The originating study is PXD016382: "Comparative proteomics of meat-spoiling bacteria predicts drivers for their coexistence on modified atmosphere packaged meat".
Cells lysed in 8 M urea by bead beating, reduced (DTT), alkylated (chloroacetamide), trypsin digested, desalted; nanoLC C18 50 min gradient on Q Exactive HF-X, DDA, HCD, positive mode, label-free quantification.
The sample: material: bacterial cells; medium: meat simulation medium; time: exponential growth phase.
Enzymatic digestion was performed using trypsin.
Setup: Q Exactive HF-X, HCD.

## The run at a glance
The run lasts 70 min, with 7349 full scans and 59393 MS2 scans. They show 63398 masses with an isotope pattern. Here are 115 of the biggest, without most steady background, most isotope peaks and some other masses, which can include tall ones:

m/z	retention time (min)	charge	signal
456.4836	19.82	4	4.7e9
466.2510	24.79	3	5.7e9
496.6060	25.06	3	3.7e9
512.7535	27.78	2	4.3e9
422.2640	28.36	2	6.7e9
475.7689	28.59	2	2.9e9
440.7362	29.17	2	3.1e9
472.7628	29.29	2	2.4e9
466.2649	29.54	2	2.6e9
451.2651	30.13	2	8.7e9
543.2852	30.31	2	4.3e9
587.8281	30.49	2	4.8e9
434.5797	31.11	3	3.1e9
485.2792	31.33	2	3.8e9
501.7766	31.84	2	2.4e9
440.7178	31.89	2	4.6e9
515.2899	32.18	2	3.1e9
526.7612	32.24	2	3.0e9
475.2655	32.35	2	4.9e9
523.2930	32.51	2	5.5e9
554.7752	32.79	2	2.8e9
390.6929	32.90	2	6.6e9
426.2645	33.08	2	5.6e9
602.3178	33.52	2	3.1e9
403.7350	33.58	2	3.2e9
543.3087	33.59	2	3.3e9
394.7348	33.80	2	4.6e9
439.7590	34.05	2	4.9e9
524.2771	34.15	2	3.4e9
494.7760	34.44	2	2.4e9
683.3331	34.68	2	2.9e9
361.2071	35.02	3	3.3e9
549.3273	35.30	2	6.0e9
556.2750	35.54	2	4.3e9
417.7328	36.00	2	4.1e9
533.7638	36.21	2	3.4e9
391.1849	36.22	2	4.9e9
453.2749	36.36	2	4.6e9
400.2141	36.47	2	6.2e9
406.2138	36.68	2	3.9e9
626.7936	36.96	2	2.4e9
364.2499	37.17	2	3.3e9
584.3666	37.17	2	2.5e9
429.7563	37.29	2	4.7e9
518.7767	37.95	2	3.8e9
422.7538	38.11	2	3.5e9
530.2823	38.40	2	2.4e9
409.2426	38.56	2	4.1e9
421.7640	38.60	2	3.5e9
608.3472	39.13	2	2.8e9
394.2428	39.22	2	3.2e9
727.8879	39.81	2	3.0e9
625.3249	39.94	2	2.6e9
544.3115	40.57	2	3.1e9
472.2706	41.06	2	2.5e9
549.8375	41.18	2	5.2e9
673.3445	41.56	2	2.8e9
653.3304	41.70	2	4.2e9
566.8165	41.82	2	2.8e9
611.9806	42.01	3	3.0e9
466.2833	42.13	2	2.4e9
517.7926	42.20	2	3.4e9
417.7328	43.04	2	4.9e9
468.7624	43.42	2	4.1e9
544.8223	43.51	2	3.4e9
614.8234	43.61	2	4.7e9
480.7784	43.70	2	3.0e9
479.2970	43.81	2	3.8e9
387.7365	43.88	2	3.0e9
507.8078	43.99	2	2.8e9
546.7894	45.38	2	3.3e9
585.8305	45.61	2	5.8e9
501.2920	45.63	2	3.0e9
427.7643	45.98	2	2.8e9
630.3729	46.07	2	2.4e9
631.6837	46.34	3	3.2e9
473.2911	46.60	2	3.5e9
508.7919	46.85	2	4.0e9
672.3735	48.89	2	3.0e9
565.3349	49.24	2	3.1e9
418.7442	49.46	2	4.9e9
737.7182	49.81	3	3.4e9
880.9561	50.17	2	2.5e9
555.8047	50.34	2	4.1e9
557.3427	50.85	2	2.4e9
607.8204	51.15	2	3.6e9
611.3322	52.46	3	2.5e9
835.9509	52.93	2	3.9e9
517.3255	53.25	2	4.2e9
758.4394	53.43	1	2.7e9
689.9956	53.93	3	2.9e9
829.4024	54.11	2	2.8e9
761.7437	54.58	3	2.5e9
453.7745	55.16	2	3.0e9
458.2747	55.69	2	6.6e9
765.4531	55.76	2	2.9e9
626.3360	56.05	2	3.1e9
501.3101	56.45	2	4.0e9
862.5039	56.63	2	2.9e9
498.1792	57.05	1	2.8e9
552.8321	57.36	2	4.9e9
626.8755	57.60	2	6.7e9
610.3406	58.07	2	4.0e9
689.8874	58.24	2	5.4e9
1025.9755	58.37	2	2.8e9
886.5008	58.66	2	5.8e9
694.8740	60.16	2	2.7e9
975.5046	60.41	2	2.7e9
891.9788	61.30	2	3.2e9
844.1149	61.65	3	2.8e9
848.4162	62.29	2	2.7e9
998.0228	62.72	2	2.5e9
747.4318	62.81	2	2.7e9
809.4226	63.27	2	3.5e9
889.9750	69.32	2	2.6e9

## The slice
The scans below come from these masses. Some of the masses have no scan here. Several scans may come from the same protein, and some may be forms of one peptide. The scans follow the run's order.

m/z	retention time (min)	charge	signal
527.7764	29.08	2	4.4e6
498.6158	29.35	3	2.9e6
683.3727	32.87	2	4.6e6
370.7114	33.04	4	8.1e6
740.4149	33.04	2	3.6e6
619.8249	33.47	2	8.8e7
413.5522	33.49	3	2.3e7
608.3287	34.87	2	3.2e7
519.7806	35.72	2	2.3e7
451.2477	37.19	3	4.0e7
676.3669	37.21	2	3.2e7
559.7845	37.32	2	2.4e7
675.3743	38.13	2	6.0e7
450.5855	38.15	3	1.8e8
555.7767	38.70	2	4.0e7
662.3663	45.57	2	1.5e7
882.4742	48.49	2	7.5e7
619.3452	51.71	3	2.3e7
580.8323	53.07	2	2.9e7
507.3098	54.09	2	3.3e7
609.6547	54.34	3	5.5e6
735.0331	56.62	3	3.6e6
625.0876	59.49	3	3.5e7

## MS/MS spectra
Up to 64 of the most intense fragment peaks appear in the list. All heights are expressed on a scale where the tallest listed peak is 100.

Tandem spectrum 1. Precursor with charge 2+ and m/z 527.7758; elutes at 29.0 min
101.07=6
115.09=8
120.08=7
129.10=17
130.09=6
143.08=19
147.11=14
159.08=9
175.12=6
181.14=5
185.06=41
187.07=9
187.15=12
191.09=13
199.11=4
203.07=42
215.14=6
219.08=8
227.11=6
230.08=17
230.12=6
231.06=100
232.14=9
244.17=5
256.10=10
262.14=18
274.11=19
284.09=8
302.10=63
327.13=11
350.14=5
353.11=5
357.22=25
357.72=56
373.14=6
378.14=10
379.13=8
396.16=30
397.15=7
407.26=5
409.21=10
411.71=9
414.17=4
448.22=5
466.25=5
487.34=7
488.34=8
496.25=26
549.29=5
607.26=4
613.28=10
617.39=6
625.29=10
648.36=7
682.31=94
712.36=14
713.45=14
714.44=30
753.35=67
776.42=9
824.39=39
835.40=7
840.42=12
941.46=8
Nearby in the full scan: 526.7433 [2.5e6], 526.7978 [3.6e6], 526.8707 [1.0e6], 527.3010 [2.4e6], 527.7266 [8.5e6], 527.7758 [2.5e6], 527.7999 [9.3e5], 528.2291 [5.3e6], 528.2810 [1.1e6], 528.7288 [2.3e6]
Best hit: ITQVM[+15.9949]QYR
Probability: 90%
Other candidates: nothing close
Explained peaks: Q immonium = 101.07, y1 = 175.12, a2 = 187.15, b2 = 215.14, y3 = 466.25, y4-CH4SO = 549.29, y4 = 613.28, y5-CH4SO = 648.36, y5 = 712.36, y6-CH4SO = 776.42, y6 = 840.42, y7 = 941.46

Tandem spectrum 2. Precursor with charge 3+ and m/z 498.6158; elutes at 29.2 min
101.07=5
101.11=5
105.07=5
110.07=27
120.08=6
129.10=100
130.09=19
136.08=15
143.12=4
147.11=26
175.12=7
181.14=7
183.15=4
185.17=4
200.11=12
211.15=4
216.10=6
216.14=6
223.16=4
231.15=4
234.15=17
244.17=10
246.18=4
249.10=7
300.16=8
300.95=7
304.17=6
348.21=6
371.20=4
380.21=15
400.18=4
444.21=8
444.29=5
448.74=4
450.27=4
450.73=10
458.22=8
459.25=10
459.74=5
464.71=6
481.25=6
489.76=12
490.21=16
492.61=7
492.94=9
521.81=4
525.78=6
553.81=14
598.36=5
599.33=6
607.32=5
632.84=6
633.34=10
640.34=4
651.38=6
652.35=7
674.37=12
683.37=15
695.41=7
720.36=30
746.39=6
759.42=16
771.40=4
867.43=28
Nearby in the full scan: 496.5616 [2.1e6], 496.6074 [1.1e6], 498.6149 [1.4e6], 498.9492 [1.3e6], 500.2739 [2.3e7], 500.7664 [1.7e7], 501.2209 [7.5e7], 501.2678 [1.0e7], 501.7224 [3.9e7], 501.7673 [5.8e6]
Best hit: KTGTPIHPM[+15.9949]APLSK
Probability: 99%
Other candidates: nothing close
Explained peaks: a1 = 101.11, H immonium = 110.07, y1-H2O = 129.10, y1-NH3 = 130.09, y1 = 147.11, y2-H2O = 216.14, y2 = 234.15, y7-CH4SO++ = 348.21, b4-NH3 = 371.20, y7++ = 380.21, y4 = 444.29, y8++ = 448.74, parent-H2O+++ = 492.61, parent-NH3+++ = 492.94, y10-CH4SO++ = 521.81, b10++ = 525.78, y10++ = 553.81, b6 = 598.36, y12++ = 632.84, y12++ isotope = 633.34, b13++ = 674.37, y13++ = 683.37, y7-CH4SO = 695.41, y7 = 759.42

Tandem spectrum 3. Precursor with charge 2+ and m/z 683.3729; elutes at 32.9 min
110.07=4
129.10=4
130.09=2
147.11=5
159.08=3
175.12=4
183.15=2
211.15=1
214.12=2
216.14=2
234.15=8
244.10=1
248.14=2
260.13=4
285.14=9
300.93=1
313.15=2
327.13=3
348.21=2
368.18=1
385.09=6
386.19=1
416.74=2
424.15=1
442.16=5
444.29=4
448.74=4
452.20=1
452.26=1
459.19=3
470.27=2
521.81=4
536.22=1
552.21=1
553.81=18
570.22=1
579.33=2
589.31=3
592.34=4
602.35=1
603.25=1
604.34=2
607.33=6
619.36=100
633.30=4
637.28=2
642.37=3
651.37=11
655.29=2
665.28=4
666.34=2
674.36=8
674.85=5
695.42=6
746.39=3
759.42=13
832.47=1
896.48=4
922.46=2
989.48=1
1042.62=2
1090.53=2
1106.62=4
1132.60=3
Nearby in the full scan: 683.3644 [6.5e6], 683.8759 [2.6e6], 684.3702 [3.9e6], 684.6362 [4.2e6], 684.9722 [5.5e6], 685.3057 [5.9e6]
Compared with scan 2, the neutral mass is about 128.09 Da lighter. Recurring here: scan 2's y1, y2, y4, y7, y8++ and y10++. Moved by the same mass: that scan's b6 to 470.27 (b5 here).
Best hit: TGTPIHPM[+15.9949]APLSK
Probability: 90%
Other candidates: TGTPIHPMSPLSK (confidence 5%)
Explained peaks, assuming the first: H immonium = 110.07, y1-H2O = 129.10, y1-NH3 = 130.09, y1 = 147.11, b2 = 159.08, y2-H2O = 216.14, y2 = 234.15, b3 = 260.13, int PIH = 348.21, y8-CH4SO++ = 416.74, y4 = 444.29, y8++ = 448.74, b5-H2O = 452.26, b5 = 470.27, y10-CH4SO++ = 521.81, y10++ = 553.81, a6 = 579.33, b6-H2O = 589.31, y11++ = 604.34, b6 = 607.33, parent-CH4SO++ = 651.37, y7-CH4SO = 695.42, y7 = 759.42, y8-CH4SO = 832.47, y8 = 896.48, b9 = 922.46, y10-CH4SO = 1042.62, y10 = 1106.62, b11 = 1132.60

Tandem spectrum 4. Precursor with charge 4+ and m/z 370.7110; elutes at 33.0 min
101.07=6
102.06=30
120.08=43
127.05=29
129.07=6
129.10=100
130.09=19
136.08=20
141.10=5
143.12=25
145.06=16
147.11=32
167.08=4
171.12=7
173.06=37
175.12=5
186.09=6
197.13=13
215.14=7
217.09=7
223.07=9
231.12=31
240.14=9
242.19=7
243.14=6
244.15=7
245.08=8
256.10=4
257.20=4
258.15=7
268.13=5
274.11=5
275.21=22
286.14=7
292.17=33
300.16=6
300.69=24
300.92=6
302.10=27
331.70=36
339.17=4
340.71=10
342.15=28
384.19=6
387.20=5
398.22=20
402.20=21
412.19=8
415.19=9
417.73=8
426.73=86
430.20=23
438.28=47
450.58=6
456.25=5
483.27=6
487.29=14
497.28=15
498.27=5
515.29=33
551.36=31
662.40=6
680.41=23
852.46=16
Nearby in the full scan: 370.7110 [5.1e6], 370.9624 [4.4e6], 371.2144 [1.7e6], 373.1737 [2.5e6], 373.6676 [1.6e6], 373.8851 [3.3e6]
Best hit: LKESGLGDEIYKK
Probability: 50%
Other candidates: LKESGIGDEIYKK (confidence 50%)
Explained peaks, assuming the first: E immonium = 102.06, int SG-H2O = 127.05, y1-H2O = 129.10, y1-NH3 = 130.09, Y immonium = 136.08, int GL-CO = 143.12, int SG = 145.06, y1 = 147.11, int GL = 171.12, int GD = 173.06, int EI-CO = 215.14, int ES = 217.09, b2 = 242.19, int EI = 243.14, int DE = 245.08, int ESG-H2O = 256.10, y2-H2O = 257.20, b5++ = 258.15, int ESG = 274.11, y2 = 275.21, int LGD = 286.14, int YK = 292.17, int GDE = 302.10, y5-H2O++ = 331.70, y5++ = 340.71, y6++ = 398.22, int KESG = 402.20, int LGDE = 415.19, y7-H2O++ = 417.73, y7++ = 426.73, y3 = 438.28, y12+++ = 456.25, y8++ = 483.27, a5 = 487.29, b5-H2O = 497.28, b5 = 515.29, y4 = 551.36, y5-H2O = 662.40, y5 = 680.41, y7 = 852.46

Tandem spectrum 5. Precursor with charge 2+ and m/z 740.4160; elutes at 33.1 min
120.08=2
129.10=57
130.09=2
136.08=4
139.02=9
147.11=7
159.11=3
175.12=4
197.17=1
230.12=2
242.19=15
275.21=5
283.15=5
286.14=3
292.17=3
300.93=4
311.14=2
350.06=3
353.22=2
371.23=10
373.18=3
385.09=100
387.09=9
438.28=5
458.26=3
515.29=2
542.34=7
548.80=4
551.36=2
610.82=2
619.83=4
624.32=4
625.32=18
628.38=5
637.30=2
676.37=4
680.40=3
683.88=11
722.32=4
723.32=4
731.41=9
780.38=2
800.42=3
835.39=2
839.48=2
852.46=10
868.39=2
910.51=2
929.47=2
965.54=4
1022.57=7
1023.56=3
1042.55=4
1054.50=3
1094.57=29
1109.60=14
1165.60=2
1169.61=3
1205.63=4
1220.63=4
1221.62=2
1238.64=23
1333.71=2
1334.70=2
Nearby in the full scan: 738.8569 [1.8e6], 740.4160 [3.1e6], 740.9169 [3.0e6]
Best hit: LKESGLGDEIYKK
Probability: 50%
Other candidates: LKESGIGDEIYKK (confidence 50%)
Explained peaks, assuming the first: y1-H2O = 129.10, y1-NH3 = 130.09, Y immonium = 136.08, y1 = 147.11, b2 = 242.19, y2 = 275.21, int LGD = 286.14, b3-H2O = 353.22, b3 = 371.23, y3 = 438.28, b4 = 458.26, b5 = 515.29, y4 = 551.36, y11-H2O++ = 610.82, y11++ = 619.83, b6 = 628.38, y5 = 680.40, y12++ = 683.88, parent-H2O++ = 731.41, b8 = 800.42, y7 = 852.46, b9 = 929.47, y8 = 965.54, y9 = 1022.57, b10 = 1042.55, y10 = 1109.60, b11 = 1205.63, y11-H2O = 1220.63, y11-NH3 = 1221.62, y11 = 1238.64, b12 = 1333.71, b12 isotope = 1334.70

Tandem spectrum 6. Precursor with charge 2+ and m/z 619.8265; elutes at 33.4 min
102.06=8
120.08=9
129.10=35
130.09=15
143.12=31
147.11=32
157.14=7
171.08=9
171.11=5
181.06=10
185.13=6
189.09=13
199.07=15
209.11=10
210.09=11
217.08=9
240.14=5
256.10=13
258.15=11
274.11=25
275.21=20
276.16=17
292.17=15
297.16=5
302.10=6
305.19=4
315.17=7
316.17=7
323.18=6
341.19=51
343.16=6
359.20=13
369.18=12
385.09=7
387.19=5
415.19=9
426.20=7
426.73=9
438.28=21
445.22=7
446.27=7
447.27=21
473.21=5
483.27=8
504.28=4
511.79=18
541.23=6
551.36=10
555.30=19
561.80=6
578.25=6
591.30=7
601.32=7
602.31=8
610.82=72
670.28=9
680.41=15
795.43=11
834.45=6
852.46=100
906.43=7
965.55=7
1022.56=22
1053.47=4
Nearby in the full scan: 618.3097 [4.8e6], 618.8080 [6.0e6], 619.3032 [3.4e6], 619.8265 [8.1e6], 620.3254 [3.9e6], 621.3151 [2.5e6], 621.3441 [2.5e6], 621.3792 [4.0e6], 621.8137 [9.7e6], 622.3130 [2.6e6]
Best hit: ESGLGDEIYKK
Probability: 50%
Other candidates: ESGIGDEIYKK (confidence 50%)
Explained peaks, assuming the first: a1 = 102.06, y1-H2O = 129.10, y1-NH3 = 130.09, int GL-CO = 143.12, y1 = 147.11, int GL = 171.11, a2 = 189.09, b2-H2O = 199.07, b2 = 217.08, int SGL-H2O = 240.14, b3-H2O = 256.10, int SGL = 258.15, b3 = 274.11, y2 = 275.21, int YK = 292.17, int GDE = 302.10, int SGLG = 315.17, int GLGD = 343.16, a4 = 359.20, b4-H2O = 369.18, b4 = 387.19, int LGDE = 415.19, b5-H2O = 426.20, y7++ = 426.73, y3 = 438.28, y8++ = 483.27, y9++ = 511.79, b6-H2O = 541.23, y4 = 551.36, y10++ = 555.30, parent-H2O++ = 610.82, b7-H2O = 670.28, y5 = 680.41, y6 = 795.43, y7-H2O = 834.45, y7 = 852.46, y8 = 965.55, y9 = 1022.56

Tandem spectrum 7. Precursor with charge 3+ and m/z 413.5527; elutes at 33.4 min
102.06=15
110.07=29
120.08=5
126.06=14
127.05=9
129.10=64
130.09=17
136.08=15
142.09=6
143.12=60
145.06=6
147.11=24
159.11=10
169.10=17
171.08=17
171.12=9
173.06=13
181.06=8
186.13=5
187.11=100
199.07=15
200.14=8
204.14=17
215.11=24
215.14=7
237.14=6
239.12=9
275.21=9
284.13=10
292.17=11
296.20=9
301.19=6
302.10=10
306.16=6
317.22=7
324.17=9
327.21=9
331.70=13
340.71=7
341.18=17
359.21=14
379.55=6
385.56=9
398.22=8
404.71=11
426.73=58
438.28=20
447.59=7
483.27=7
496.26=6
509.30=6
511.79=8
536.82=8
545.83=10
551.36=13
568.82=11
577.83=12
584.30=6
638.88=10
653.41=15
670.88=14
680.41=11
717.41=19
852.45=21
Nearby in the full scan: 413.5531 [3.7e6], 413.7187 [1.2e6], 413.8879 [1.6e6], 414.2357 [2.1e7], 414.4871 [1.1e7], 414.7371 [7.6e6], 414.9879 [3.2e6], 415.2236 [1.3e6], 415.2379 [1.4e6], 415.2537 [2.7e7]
Best hit: ESGLGDEIYKK
Probability: 50%
Other candidates: ESGIGDEIYKK (confidence 50%)
Explained peaks, assuming the first: a1 = 102.06, y1-H2O = 129.10, y1-NH3 = 130.09, Y immonium = 136.08, y1 = 147.11, b2-H2O = 199.07, y2 = 275.21, int GDE = 302.10, y5-H2O++ = 331.70, y5++ = 340.71, y6++ = 398.22, y7++ = 426.73, y3 = 438.28, y8++ = 483.27, y9++ = 511.79, y4 = 551.36, y5 = 680.41, y7 = 852.45

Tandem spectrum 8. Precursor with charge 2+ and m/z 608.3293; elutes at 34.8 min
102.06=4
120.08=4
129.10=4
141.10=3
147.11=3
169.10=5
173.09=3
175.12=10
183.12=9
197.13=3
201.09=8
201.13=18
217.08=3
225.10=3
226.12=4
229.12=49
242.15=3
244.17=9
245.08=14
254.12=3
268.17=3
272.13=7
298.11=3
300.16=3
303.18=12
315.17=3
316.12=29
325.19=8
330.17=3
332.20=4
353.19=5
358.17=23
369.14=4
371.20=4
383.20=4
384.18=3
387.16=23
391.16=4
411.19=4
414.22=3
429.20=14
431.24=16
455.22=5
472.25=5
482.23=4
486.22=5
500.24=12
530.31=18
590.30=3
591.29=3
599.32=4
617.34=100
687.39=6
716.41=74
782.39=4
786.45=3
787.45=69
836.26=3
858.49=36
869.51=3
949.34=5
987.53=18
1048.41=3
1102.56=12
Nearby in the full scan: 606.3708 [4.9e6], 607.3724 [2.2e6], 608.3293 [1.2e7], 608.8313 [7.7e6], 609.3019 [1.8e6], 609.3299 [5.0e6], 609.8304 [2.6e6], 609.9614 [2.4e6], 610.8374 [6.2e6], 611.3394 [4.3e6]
Best hit: LDEAAVSVQGAR
Probability: 99%
Other candidates: nothing close
Explained peaks: E immonium = 102.06, int EA-CO = 173.09, y1 = 175.12, int EA = 201.09, a2 = 201.13, int DE-CO = 217.08, b2 = 229.12, int AAV = 242.15, int DE = 245.08, int EAA-H2O = 254.12, int EAA = 272.13, int DEA-H2O = 298.11, y3 = 303.18, int SVQ = 315.17, int DEA = 316.12, a3 = 330.17, b3 = 358.17, int EAAV = 371.20, int DEAA = 387.16, b4-H2O = 411.19, y4-NH3 = 414.22, b4 = 429.20, y4 = 431.24, a5 = 472.25, b5-H2O = 482.23, b5 = 500.24, y5 = 530.31, b6 = 599.32, y6 = 617.34, y7 = 716.41, y8 = 787.45, y9 = 858.49, y10 = 987.53, y11 = 1102.56

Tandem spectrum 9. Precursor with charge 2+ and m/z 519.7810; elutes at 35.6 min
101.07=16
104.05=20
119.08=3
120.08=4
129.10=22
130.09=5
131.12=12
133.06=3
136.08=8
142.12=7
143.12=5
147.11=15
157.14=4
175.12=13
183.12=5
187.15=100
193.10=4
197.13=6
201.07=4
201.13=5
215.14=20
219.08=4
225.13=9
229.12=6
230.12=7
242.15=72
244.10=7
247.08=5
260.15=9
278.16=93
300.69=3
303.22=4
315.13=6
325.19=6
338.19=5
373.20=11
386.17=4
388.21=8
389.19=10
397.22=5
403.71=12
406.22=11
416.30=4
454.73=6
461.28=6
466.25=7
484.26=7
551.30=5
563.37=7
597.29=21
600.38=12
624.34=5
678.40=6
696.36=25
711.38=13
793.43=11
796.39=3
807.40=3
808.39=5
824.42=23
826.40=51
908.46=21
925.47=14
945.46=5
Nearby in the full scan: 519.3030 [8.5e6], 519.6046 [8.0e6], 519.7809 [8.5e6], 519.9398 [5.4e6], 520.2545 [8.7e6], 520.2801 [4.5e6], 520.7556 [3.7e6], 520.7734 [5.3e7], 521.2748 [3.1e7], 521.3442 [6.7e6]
Against scan 1, the neutral mass is about 15.99 Da lighter. The peaks in common include scan 1's b2, y1 and y3. Moved by the same mass: scan 1's y4 to 597.29, y5 to 696.36, y6 to 824.42, y7 to 925.47.
Best hit: ITQVMQYR
Probability: 99%
Other candidates: nothing close
Explained peaks: Q immonium = 101.07, M immonium = 104.05, Y immonium = 136.08, y1 = 175.12, a2 = 187.15, b2-H2O = 197.13, b2 = 215.14, b3-H2O = 325.19, y2 = 338.19, y3 = 466.25, y4 = 597.29, y5 = 696.36, y6-NH3 = 807.40, y6 = 824.42, y7 = 925.47
Probably co-isolated: MDDDFIKR (2+, m/z 520.25): b2 = 247.08, y2 = 303.22, y3 = 416.30, y4 = 563.37, y5 = 678.40, y6 = 793.43, y7 = 908.46

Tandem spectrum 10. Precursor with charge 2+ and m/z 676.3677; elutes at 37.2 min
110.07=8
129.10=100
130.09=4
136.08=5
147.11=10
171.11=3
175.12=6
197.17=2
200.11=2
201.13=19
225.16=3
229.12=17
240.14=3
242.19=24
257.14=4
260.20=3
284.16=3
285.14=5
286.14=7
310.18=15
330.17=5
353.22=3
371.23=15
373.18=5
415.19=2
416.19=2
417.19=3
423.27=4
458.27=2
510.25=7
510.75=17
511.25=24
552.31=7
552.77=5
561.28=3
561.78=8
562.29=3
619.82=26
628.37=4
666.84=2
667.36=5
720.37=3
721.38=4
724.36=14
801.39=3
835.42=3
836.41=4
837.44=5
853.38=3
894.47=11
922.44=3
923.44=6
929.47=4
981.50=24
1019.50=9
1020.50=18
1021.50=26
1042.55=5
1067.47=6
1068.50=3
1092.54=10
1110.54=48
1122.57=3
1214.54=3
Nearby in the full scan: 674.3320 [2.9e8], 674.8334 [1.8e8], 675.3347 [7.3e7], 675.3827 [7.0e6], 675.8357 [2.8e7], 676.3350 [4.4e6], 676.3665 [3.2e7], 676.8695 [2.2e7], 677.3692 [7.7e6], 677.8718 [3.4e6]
Best hit: LKESGLGDEIYK
Probability: 50%
Other candidates: LKESGIGDEIYK (confidence 50%)
Explained peaks, assuming the first: y1-H2O = 129.10, y1-NH3 = 130.09, Y immonium = 136.08, y1 = 147.11, b2-NH3 = 225.16, b2 = 242.19, int LGD = 286.14, y2 = 310.18, b3-H2O = 353.22, b3 = 371.23, y3 = 423.27, b4 = 458.27, y4 = 552.31, y11++ = 619.82, b6 = 628.37, parent-H2O++ = 667.36, y6 = 724.36, y8 = 894.47, b9 = 929.47, y9 = 981.50, b10 = 1042.55, y10-H2O = 1092.54, y10 = 1110.54

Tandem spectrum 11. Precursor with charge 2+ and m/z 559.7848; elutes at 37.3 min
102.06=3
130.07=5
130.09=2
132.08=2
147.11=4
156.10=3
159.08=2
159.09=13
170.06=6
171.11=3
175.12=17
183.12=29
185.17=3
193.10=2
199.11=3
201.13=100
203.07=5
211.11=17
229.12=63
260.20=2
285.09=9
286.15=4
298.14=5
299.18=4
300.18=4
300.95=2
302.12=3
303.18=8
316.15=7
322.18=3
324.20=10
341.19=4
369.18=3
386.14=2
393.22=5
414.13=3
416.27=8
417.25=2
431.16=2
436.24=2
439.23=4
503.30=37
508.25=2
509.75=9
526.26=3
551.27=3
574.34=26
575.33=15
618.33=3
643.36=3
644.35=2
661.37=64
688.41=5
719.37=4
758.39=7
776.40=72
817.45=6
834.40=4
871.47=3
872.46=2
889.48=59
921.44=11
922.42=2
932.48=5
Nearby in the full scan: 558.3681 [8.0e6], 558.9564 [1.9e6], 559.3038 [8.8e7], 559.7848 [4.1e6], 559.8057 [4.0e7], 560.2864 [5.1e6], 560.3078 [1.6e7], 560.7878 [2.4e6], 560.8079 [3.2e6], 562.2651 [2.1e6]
Best hit: WDEISNQVK
Probability: 90%
Other candidates: nothing close
Explained peaks: E immonium = 102.06, y1-NH3 = 130.09, y1 = 147.11, W immonium = 159.09, b2 = 302.12, b3 = 431.16, parent-NH3++ = 551.27, y6 = 688.41, y7 = 817.45, y8 = 932.48

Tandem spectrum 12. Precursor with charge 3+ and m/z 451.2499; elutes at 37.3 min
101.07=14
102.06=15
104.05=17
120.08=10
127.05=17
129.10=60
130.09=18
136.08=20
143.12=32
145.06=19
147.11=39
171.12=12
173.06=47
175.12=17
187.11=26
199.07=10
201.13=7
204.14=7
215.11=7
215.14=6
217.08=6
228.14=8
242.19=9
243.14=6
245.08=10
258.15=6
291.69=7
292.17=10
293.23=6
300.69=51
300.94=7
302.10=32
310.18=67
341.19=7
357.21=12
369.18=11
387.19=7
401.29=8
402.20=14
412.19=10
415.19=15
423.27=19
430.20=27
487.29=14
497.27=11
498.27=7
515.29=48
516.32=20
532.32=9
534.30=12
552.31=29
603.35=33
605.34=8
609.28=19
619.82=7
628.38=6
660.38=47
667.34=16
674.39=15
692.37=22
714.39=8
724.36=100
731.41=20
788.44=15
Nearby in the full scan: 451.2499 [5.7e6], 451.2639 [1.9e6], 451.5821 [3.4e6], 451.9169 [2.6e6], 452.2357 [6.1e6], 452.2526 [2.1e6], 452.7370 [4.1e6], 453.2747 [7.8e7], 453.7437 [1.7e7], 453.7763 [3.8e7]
Best hit: LKESGLGDEIYK
Probability: 50%
Other candidates: LKESGIGDEIYK (confidence 50%)
Explained peaks, assuming the first: E immonium = 102.06, y1-H2O = 129.10, y1-NH3 = 130.09, Y immonium = 136.08, y1 = 147.11, int GLG = 228.14, b2 = 242.19, b5++ = 258.15, y2-H2O = 292.17, int GDE = 302.10, y2 = 310.18, int ESGL = 387.19, int KESG = 402.20, int LGDE = 415.19, y3 = 423.27, a5 = 487.29, b5-H2O = 497.27, b5 = 515.29, y4-H2O = 534.30, y4 = 552.31, y11++ = 619.82, b6 = 628.38, y5 = 667.34, y6 = 724.36

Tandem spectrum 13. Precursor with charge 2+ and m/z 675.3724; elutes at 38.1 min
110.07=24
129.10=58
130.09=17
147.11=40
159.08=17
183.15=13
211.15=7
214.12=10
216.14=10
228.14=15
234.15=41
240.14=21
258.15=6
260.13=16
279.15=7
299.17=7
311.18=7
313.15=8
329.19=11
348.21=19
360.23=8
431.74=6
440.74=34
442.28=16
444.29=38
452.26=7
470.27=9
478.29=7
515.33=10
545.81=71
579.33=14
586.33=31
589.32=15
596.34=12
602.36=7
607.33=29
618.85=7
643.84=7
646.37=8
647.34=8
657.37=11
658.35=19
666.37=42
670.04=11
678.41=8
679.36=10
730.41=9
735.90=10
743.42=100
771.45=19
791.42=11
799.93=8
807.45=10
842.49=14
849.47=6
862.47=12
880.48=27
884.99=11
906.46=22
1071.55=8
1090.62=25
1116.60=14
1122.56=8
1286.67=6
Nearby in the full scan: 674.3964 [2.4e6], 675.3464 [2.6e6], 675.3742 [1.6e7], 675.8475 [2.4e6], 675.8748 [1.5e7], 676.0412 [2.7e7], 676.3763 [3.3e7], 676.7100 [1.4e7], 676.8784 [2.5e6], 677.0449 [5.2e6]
Relative to scan 3, this peptide measures about 16.00 Da lighter. The peaks in common include scan 3's b2, b3, b5, b6, y1, y2 and y4. Moved by the same mass, divided by the ion's charge: that scan's b9 to 906.46, b11 to 1116.60, y7 to 743.42, y8 to 880.48, y8++ to 440.74.
Best hit: TGTPIHPMAPLSK
Probability: 99%
Other candidates: nothing close
Explained peaks: H immonium = 110.07, y1-H2O = 129.10, y1-NH3 = 130.09, y1 = 147.11, b2 = 159.08, int PI-CO = 183.15, int PI = 211.15, y2-H2O = 216.14, y2 = 234.15, b3 = 260.13, int PIH = 348.21, y8-H2O++ = 431.74, y8++ = 440.74, y4 = 444.29, b5-H2O = 452.26, b5 = 470.27, y5 = 515.33, y10++ = 545.81, a6 = 579.33, b6-H2O = 589.32, y11++ = 596.34, b6 = 607.33, y6 = 646.37, int PIHPMA = 647.34, parent-H2O++ = 666.37, y7 = 743.42, y8-H2O = 862.47, y8 = 880.48, b9 = 906.46, y10 = 1090.62, b11 = 1116.60
Probably co-isolated: EKAVQLASEDLAGKPDNIK (3+, m/z 676.04): b2 = 258.15, b3 = 329.19, y5 = 586.33, y7 = 771.45, y8 = 842.49, b10 = 1071.55, y12 = 1286.67

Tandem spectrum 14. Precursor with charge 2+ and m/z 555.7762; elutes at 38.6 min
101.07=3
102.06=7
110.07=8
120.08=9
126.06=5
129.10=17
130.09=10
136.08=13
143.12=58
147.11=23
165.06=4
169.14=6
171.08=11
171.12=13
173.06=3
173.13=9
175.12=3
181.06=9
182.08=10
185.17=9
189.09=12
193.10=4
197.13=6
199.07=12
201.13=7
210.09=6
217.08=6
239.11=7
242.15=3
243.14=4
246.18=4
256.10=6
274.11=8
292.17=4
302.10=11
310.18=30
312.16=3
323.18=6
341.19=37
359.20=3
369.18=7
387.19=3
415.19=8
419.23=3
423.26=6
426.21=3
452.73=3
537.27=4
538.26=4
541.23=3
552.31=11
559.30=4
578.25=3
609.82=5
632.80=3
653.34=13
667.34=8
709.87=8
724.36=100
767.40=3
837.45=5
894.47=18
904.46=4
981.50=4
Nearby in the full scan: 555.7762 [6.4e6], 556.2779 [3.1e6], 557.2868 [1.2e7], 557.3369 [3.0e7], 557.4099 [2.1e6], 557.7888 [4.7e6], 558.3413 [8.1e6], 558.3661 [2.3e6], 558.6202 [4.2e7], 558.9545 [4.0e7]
Best hit: ESGLGDEIYK
Probability: 50%
Other candidates: ESGIGDEIYK (confidence 50%)
Explained peaks, assuming the first: a1 = 102.06, y1-H2O = 129.10, y1-NH3 = 130.09, Y immonium = 136.08, int GL-CO = 143.12, y1 = 147.11, int GL = 171.12, int GD = 173.06, a2 = 189.09, b2-H2O = 199.07, b2 = 217.08, int EI = 243.14, b3-H2O = 256.10, b3 = 274.11, y2-H2O = 292.17, int GDE = 302.10, y2 = 310.18, a4 = 359.20, b4-H2O = 369.18, b4 = 387.19, int LGDE = 415.19, y7++ = 419.23, y3 = 423.26, b5-H2O = 426.21, b6-H2O = 541.23, y4 = 552.31, y5 = 667.34, y6 = 724.36, y7 = 837.45, y8 = 894.47, y9 = 981.50

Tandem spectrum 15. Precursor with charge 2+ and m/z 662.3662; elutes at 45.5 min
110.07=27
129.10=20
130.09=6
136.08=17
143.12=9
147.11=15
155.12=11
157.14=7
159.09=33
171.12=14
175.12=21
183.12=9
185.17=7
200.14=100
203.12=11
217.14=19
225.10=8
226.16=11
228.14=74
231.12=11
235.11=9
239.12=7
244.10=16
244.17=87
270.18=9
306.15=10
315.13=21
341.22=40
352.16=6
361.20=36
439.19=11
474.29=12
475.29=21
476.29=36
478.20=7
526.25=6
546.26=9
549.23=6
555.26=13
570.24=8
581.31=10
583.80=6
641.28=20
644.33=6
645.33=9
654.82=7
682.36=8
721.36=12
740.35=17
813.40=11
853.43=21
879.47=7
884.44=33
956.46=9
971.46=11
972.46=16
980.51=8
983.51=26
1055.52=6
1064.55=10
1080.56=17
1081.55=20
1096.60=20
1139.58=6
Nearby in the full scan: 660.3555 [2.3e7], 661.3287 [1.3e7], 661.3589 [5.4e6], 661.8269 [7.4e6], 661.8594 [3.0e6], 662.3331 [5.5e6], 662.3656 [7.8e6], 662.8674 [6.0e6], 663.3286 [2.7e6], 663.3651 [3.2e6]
Best hit: NILVAMSHVDPK
Probability: 99%
Other candidates: nothing close
Explained peaks: H immonium = 110.07, y1-H2O = 129.10, y1-NH3 = 130.09, int VA-CO = 143.12, y1 = 147.11, int VA = 171.12, a2 = 200.14, int SH = 225.10, y2-H2O = 226.16, b2 = 228.14, y2 = 244.17, b3 = 341.22, int HVD = 352.16, y6 = 682.36, y7 = 813.40, y8 = 884.44, y9 = 983.51, b10 = 1080.56, y10 = 1096.60

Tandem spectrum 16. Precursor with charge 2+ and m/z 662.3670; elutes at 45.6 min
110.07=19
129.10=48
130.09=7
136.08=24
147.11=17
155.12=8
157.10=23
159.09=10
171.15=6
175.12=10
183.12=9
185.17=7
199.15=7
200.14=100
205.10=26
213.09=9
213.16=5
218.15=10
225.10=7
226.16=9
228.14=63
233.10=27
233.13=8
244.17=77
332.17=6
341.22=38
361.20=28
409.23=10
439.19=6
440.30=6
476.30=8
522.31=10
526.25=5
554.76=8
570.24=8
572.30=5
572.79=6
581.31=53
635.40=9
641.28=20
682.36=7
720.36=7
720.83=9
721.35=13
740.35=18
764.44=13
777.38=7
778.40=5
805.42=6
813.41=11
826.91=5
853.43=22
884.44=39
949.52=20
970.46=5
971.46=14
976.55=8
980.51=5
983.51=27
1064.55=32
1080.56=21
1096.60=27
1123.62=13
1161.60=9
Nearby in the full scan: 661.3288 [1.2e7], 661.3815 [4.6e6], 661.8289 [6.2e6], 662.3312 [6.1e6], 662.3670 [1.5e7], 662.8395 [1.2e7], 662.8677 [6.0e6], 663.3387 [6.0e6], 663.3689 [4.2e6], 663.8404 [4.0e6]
Same precursor as scan 15 and at about the same time. The peaks in common include scan 15's b10, y1, y2, y6, y7, y8, y9 and y10.
Best hit: NILVAMSHVDPK
Probability: 99%
Other candidates: nothing close
Explained peaks: H immonium = 110.07, y1-H2O = 129.10, y1-NH3 = 130.09, y1 = 147.11, int LV-CO = 185.17, a2 = 200.14, int DP = 213.09, int LV = 213.16, int SH = 225.10, y2-H2O = 226.16, b2 = 228.14, y2 = 244.17, b3 = 341.22, b4 = 440.30, y6 = 682.36, y7 = 813.41, y8 = 884.44, y9 = 983.51, b10 = 1080.56, y10 = 1096.60
Probably co-isolated: YPDGQELLYAR (2+, m/z 662.84): y1 = 175.12, y3 = 409.23, y4 = 522.31, y5 = 635.40, y6 = 764.44, y8 = 949.52, y9 = 1064.55, y10 = 1161.60

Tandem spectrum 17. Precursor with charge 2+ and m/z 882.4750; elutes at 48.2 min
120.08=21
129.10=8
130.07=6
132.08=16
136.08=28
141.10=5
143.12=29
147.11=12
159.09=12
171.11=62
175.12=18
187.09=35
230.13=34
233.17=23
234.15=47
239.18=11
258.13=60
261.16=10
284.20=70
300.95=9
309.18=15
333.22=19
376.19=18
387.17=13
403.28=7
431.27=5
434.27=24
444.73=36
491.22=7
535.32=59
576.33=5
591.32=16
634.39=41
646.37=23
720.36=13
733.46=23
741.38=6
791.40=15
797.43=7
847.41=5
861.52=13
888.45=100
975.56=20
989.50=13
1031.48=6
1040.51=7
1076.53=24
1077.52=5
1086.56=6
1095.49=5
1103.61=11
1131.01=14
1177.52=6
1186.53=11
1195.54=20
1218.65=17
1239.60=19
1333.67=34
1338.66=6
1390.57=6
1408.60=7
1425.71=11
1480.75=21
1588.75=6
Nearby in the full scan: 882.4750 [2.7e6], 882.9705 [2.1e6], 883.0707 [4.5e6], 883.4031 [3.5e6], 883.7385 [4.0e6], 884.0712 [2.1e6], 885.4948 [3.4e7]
Best hit: AVLFDDQNQVVTTVSK
Probability: 99%
Other candidates: nothing close
Explained peaks: F immonium = 120.08, y1-H2O = 129.10, a2 = 143.12, y1 = 147.11, b2 = 171.11, int LF-CO = 233.17, y2 = 234.15, int LF = 261.16, b3 = 284.20, y3 = 333.22, int LFD = 376.19, a4 = 403.28, b4 = 431.27, y4 = 434.27, int LFDD = 491.22, y5 = 535.32, y6 = 634.39, y7 = 733.46, y14++ = 797.43, y8 = 861.52, y9 = 975.56, y10 = 1103.61, y11 = 1218.65, y12 = 1333.67, y13 = 1480.75

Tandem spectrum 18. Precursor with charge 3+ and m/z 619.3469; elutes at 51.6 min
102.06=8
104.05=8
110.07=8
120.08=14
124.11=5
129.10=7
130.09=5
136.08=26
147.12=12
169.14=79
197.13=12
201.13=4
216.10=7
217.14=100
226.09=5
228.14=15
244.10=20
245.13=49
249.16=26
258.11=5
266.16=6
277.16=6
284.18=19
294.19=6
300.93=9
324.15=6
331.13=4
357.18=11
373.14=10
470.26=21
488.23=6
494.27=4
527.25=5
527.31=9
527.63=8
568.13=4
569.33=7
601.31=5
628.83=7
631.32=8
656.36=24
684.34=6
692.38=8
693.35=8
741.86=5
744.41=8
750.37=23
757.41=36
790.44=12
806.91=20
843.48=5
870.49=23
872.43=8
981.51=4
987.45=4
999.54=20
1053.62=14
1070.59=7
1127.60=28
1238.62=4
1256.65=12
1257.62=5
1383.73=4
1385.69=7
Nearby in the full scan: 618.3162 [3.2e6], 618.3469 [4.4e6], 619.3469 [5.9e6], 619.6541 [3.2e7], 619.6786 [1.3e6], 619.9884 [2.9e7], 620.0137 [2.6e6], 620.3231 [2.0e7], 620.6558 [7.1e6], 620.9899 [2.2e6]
Best hit: IYPVSNEPLVLHAEFK
Probability: 99%
Other candidates: nothing close
Explained peaks: E immonium = 102.06, H immonium = 110.07, F immonium = 120.08, y1-H2O = 129.10, y1-NH3 = 130.09, Y immonium = 136.08, y1 = 147.12, a2 = 249.16, b2 = 277.16, y2 = 294.19, int SNE = 331.13, y4 = 494.27, int PVSNE = 527.25, y9++ = 527.31, y5 = 631.32, b6-H2O = 656.36, y12++ = 692.38, y6 = 744.41, y14++ = 790.44, y7 = 843.48, y9 = 1053.62, y12 = 1383.73

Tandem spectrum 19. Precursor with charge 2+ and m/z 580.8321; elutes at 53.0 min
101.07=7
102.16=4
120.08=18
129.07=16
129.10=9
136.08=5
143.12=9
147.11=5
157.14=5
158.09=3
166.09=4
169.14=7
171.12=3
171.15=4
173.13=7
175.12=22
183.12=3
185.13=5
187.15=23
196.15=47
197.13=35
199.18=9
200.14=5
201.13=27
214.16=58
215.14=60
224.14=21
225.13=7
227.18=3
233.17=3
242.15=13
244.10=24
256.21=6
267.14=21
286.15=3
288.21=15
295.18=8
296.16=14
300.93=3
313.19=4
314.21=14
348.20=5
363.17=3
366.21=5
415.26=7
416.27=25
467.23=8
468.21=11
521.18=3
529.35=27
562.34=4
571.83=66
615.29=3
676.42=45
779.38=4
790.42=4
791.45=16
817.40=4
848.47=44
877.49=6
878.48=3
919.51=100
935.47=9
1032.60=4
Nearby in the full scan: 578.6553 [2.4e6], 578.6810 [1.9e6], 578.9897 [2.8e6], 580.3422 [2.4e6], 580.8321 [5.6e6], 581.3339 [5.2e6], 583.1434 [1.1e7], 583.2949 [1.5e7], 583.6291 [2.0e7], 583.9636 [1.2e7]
Best hit: QIAGDFLQLR
Probability: 99%
Other candidates: nothing close
Explained peaks: a1 = 101.07, F immonium = 120.08, int AG = 129.07, int IA-CO = 157.14, y1-NH3 = 158.09, y1 = 175.12, int IA = 185.13, a2 = 214.16, b2-H2O = 224.14, b2-NH3 = 225.13, b2 = 242.15, int AGD = 244.10, y2 = 288.21, b3-H2O = 295.18, b3-NH3 = 296.16, b3 = 313.19, y3 = 416.27, b5-H2O = 467.23, b5-NH3 = 468.21, y4 = 529.35, parent-H2O++ = 571.83, b6-NH3 = 615.29, y5 = 676.42, y6 = 791.45, y7 = 848.47, y8 = 919.51, y9 = 1032.60

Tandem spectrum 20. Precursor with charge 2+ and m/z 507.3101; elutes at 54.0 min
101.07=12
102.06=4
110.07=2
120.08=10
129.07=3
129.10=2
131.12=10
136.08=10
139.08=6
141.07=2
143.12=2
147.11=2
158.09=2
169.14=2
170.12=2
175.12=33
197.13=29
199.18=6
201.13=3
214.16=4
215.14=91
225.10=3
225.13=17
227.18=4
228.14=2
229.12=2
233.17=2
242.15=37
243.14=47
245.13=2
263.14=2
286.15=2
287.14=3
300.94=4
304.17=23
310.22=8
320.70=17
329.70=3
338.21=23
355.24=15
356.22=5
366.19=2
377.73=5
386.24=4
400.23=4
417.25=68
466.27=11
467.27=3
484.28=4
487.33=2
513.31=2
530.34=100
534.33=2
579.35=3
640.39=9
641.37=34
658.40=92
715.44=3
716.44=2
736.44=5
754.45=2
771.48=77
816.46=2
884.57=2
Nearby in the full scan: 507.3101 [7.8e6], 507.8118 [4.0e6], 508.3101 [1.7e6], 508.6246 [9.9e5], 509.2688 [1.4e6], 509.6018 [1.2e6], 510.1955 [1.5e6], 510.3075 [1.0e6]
Best hit: ELLQILER
Probability: 99%
Other candidates: nothing close
Explained peaks: Q immonium = 101.07, a1 = 102.06, y1-NH3 = 158.09, y1 = 175.12, int LL-CO = 199.18, int LQ-CO = 214.16, a2 = 215.14, b2-H2O = 225.13, int LL = 227.18, int LQ = 242.15, b2 = 243.14, y2-H2O = 286.15, y2-NH3 = 287.14, y2 = 304.17, y5-H2O++ = 320.70, y5++ = 329.70, b3-H2O = 338.21, int LLQ = 355.24, b3 = 356.22, y6-NH3++ = 377.73, y6++ = 386.24, y3-NH3 = 400.23, y3 = 417.25, b4-H2O = 466.27, b4 = 484.28, y4-NH3 = 513.31, y4 = 530.34, b5-H2O = 579.35, y5-H2O = 640.39, y5-NH3 = 641.37, y5 = 658.40, y6-NH3 = 754.45, y6 = 771.48, y7 = 884.57

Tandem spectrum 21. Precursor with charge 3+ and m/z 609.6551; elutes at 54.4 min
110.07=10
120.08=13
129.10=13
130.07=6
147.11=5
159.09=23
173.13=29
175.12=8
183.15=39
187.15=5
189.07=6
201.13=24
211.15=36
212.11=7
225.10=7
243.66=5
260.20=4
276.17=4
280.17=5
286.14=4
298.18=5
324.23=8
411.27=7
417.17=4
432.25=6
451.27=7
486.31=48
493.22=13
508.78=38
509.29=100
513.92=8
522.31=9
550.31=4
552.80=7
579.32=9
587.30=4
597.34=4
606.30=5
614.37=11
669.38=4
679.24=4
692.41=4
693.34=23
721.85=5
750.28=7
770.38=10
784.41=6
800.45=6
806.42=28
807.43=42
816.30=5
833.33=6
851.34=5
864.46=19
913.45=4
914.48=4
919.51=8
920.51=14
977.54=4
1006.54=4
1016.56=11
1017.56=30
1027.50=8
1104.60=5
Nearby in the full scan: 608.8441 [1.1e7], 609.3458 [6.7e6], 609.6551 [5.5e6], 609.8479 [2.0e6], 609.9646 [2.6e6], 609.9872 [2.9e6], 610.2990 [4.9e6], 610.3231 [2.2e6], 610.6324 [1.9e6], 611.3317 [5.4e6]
Best hit: HSLIAFDENWQPLTR
Probability: 99%
Other candidates: nothing close
Explained peaks: H immonium = 110.07, F immonium = 120.08, W immonium = 159.09, y1 = 175.12, b2 = 225.10, y4++ = 243.66, y2 = 276.17, b4 = 451.27, y4 = 486.31, b5 = 522.31, y5-NH3 = 597.34, y5 = 614.37, b6 = 669.38, b7 = 784.41, y6 = 800.45, b8 = 913.45, b9 = 1027.50

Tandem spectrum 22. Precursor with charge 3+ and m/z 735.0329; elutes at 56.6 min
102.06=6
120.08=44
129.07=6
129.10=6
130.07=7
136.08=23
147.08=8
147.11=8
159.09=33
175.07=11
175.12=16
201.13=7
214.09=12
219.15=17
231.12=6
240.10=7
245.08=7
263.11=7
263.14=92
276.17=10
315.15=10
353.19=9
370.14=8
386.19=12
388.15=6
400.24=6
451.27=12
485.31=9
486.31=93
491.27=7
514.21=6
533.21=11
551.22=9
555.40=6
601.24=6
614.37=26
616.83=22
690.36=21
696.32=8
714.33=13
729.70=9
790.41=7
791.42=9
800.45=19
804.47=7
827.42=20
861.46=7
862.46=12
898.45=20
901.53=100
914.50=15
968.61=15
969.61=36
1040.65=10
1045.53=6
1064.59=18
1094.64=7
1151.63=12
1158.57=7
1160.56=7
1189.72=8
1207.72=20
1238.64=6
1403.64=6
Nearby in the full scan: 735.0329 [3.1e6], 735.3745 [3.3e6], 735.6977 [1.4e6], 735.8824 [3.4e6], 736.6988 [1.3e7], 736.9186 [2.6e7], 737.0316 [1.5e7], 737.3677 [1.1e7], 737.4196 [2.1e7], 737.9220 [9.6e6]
Compared with scan 21, this peptide measures about 376.13 Da heavier. Recurring here: scan 21's y1, y2, y4, y5 and y6. Moved by the same mass: that scan's b2 to 601.24 (b6 here), b4 to 827.42 (b8 here), b5 to 898.45 (b9 here), b6 to 1045.53 (b10 here), b7 to 1160.56 (b11 here).
Best hit: SSAMHSLIAFDENWQPLTR
Probability: 99%
Other candidates: nothing close
Explained peaks: E immonium = 102.06, F immonium = 120.08, a2 = 147.08, W immonium = 159.09, b2 = 175.07, y1 = 175.12, y2 = 276.17, int HSLI = 451.27, y4 = 486.31, b5 = 514.21, b6 = 601.24, y5 = 614.37, b7-H2O = 696.32, b7 = 714.33, y6 = 800.45, b8 = 827.42, b9 = 898.45, y7 = 914.50, b10 = 1045.53, y9 = 1158.57, b11 = 1160.56, b13 = 1403.64

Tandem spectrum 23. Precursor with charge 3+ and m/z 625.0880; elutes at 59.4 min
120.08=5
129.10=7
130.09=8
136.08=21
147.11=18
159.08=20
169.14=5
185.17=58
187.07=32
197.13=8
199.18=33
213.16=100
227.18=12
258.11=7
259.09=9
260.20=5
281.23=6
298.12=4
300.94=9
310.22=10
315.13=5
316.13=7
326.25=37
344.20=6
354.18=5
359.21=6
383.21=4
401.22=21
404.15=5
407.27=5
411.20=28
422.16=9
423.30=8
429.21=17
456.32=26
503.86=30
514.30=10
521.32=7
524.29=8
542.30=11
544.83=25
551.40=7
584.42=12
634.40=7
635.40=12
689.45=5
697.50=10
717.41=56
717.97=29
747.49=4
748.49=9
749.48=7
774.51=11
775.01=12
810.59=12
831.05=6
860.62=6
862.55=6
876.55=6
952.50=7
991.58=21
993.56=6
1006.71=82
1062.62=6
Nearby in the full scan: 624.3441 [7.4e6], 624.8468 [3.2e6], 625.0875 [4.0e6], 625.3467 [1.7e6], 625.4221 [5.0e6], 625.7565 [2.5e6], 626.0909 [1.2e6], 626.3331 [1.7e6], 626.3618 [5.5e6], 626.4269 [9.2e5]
Best hit: IVIIGGGSGLPVIIKPLVK
Probability: 99%
Other candidates: nothing close
Explained peaks: y1-H2O = 129.10, y1-NH3 = 130.09, y1 = 147.11, int PV-CO = 169.14, a2 = 185.17, int PV = 197.13, int II-CO = 199.18, b2 = 213.16, int II = 227.18, int LPV = 310.22, b3 = 326.25, int LPVI = 423.30, y4 = 456.32, y9++ = 503.86, int PVIIK = 551.40, y5 = 584.42, y14++ = 689.45, y6 = 697.50, y15++ = 717.97, b16-NH3++ = 749.48, y16++ = 774.51, y16++ isotope = 775.01, y7 = 810.59, y17++ = 831.05, y9 = 1006.71
Probably co-isolated: DAADQIINFIK (2+, m/z 624.35): b2 = 187.07, b3 = 258.11, y2 = 260.20, y3 = 407.27, y4 = 521.32, y5 = 634.40, y6 = 747.49

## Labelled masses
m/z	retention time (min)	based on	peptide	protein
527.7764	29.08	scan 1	ITQVM[+15.9949]QYR	Putative gluconeogenesis factor (A0A9Q3SYB8)
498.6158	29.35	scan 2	KTGTPIHPM[+15.9949]APLSK	gntK
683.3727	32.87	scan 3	TGTPIHPM[+15.9949]APLSK	gntK
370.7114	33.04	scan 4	LKESGLGDEIYKK (I or L uncertain)	gntK
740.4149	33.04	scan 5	LKESGLGDEIYKK (I or L uncertain)	gntK
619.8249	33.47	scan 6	ESGLGDEIYKK (I or L uncertain)	gntK
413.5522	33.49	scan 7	ESGLGDEIYKK (I or L uncertain)	gntK
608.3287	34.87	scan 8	LDEAAVSVQGAR	Putative gluconeogenesis factor (A0A9Q3SYB8)
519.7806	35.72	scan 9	ITQVMQYR	Putative gluconeogenesis factor (A0A9Q3SYB8)
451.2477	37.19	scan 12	LKESGLGDEIYK (I or L uncertain)	gntK
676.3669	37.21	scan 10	LKESGLGDEIYK (I or L uncertain)	gntK
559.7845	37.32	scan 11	WDEISNQVK	Putative gluconeogenesis factor (A0A9Q3SYB8)
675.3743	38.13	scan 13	TGTPIHPMAPLSK	gntK
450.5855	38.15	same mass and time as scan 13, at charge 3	TGTPIHPMAPLSK	gntK
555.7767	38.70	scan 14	ESGLGDEIYK (I or L uncertain)	gntK
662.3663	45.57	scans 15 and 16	NILVAMSHVDPK	Putative gluconeogenesis factor (A0A9Q3SYB8)
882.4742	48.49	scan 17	AVLFDDQNQVVTTVSK	gntK
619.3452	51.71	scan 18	IYPVSNEPLVLHAEFK	Putative gluconeogenesis factor (A0A9Q3SYB8)
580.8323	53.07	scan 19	QIAGDFLQLR	Putative gluconeogenesis factor (A0A9Q3SYB8)
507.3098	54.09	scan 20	ELLQILER	Putative gluconeogenesis factor (A0A9Q3SYB8)
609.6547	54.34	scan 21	HSLIAFDENWQPLTR	gntK
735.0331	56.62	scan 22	SSAMHSLIAFDENWQPLTR	gntK
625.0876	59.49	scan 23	IVIIGGGSGLPVIIKPLVK	Putative gluconeogenesis factor (A0A9Q3SYB8)

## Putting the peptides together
- Scans 1, 8, 9, 11, 15, 16, 18, 19, 20 and 23: 8 peptides of Putative gluconeogenesis factor (C122C_0982, A0A9Q3SYB8). These scans cover residues 7-25, 60-79, 124-139, 272-302 and 316-323 of its 324 residues.
- Scans 2, 3, 4, 5, 6, 7, 10, 12, 13, 14, 17, 21 and 22: 9 peptides of Gluconokinase (gntK, A0A9Q3XST4). These scans cover residues 16-31, 79-97 and 113-138 of its 512 residues.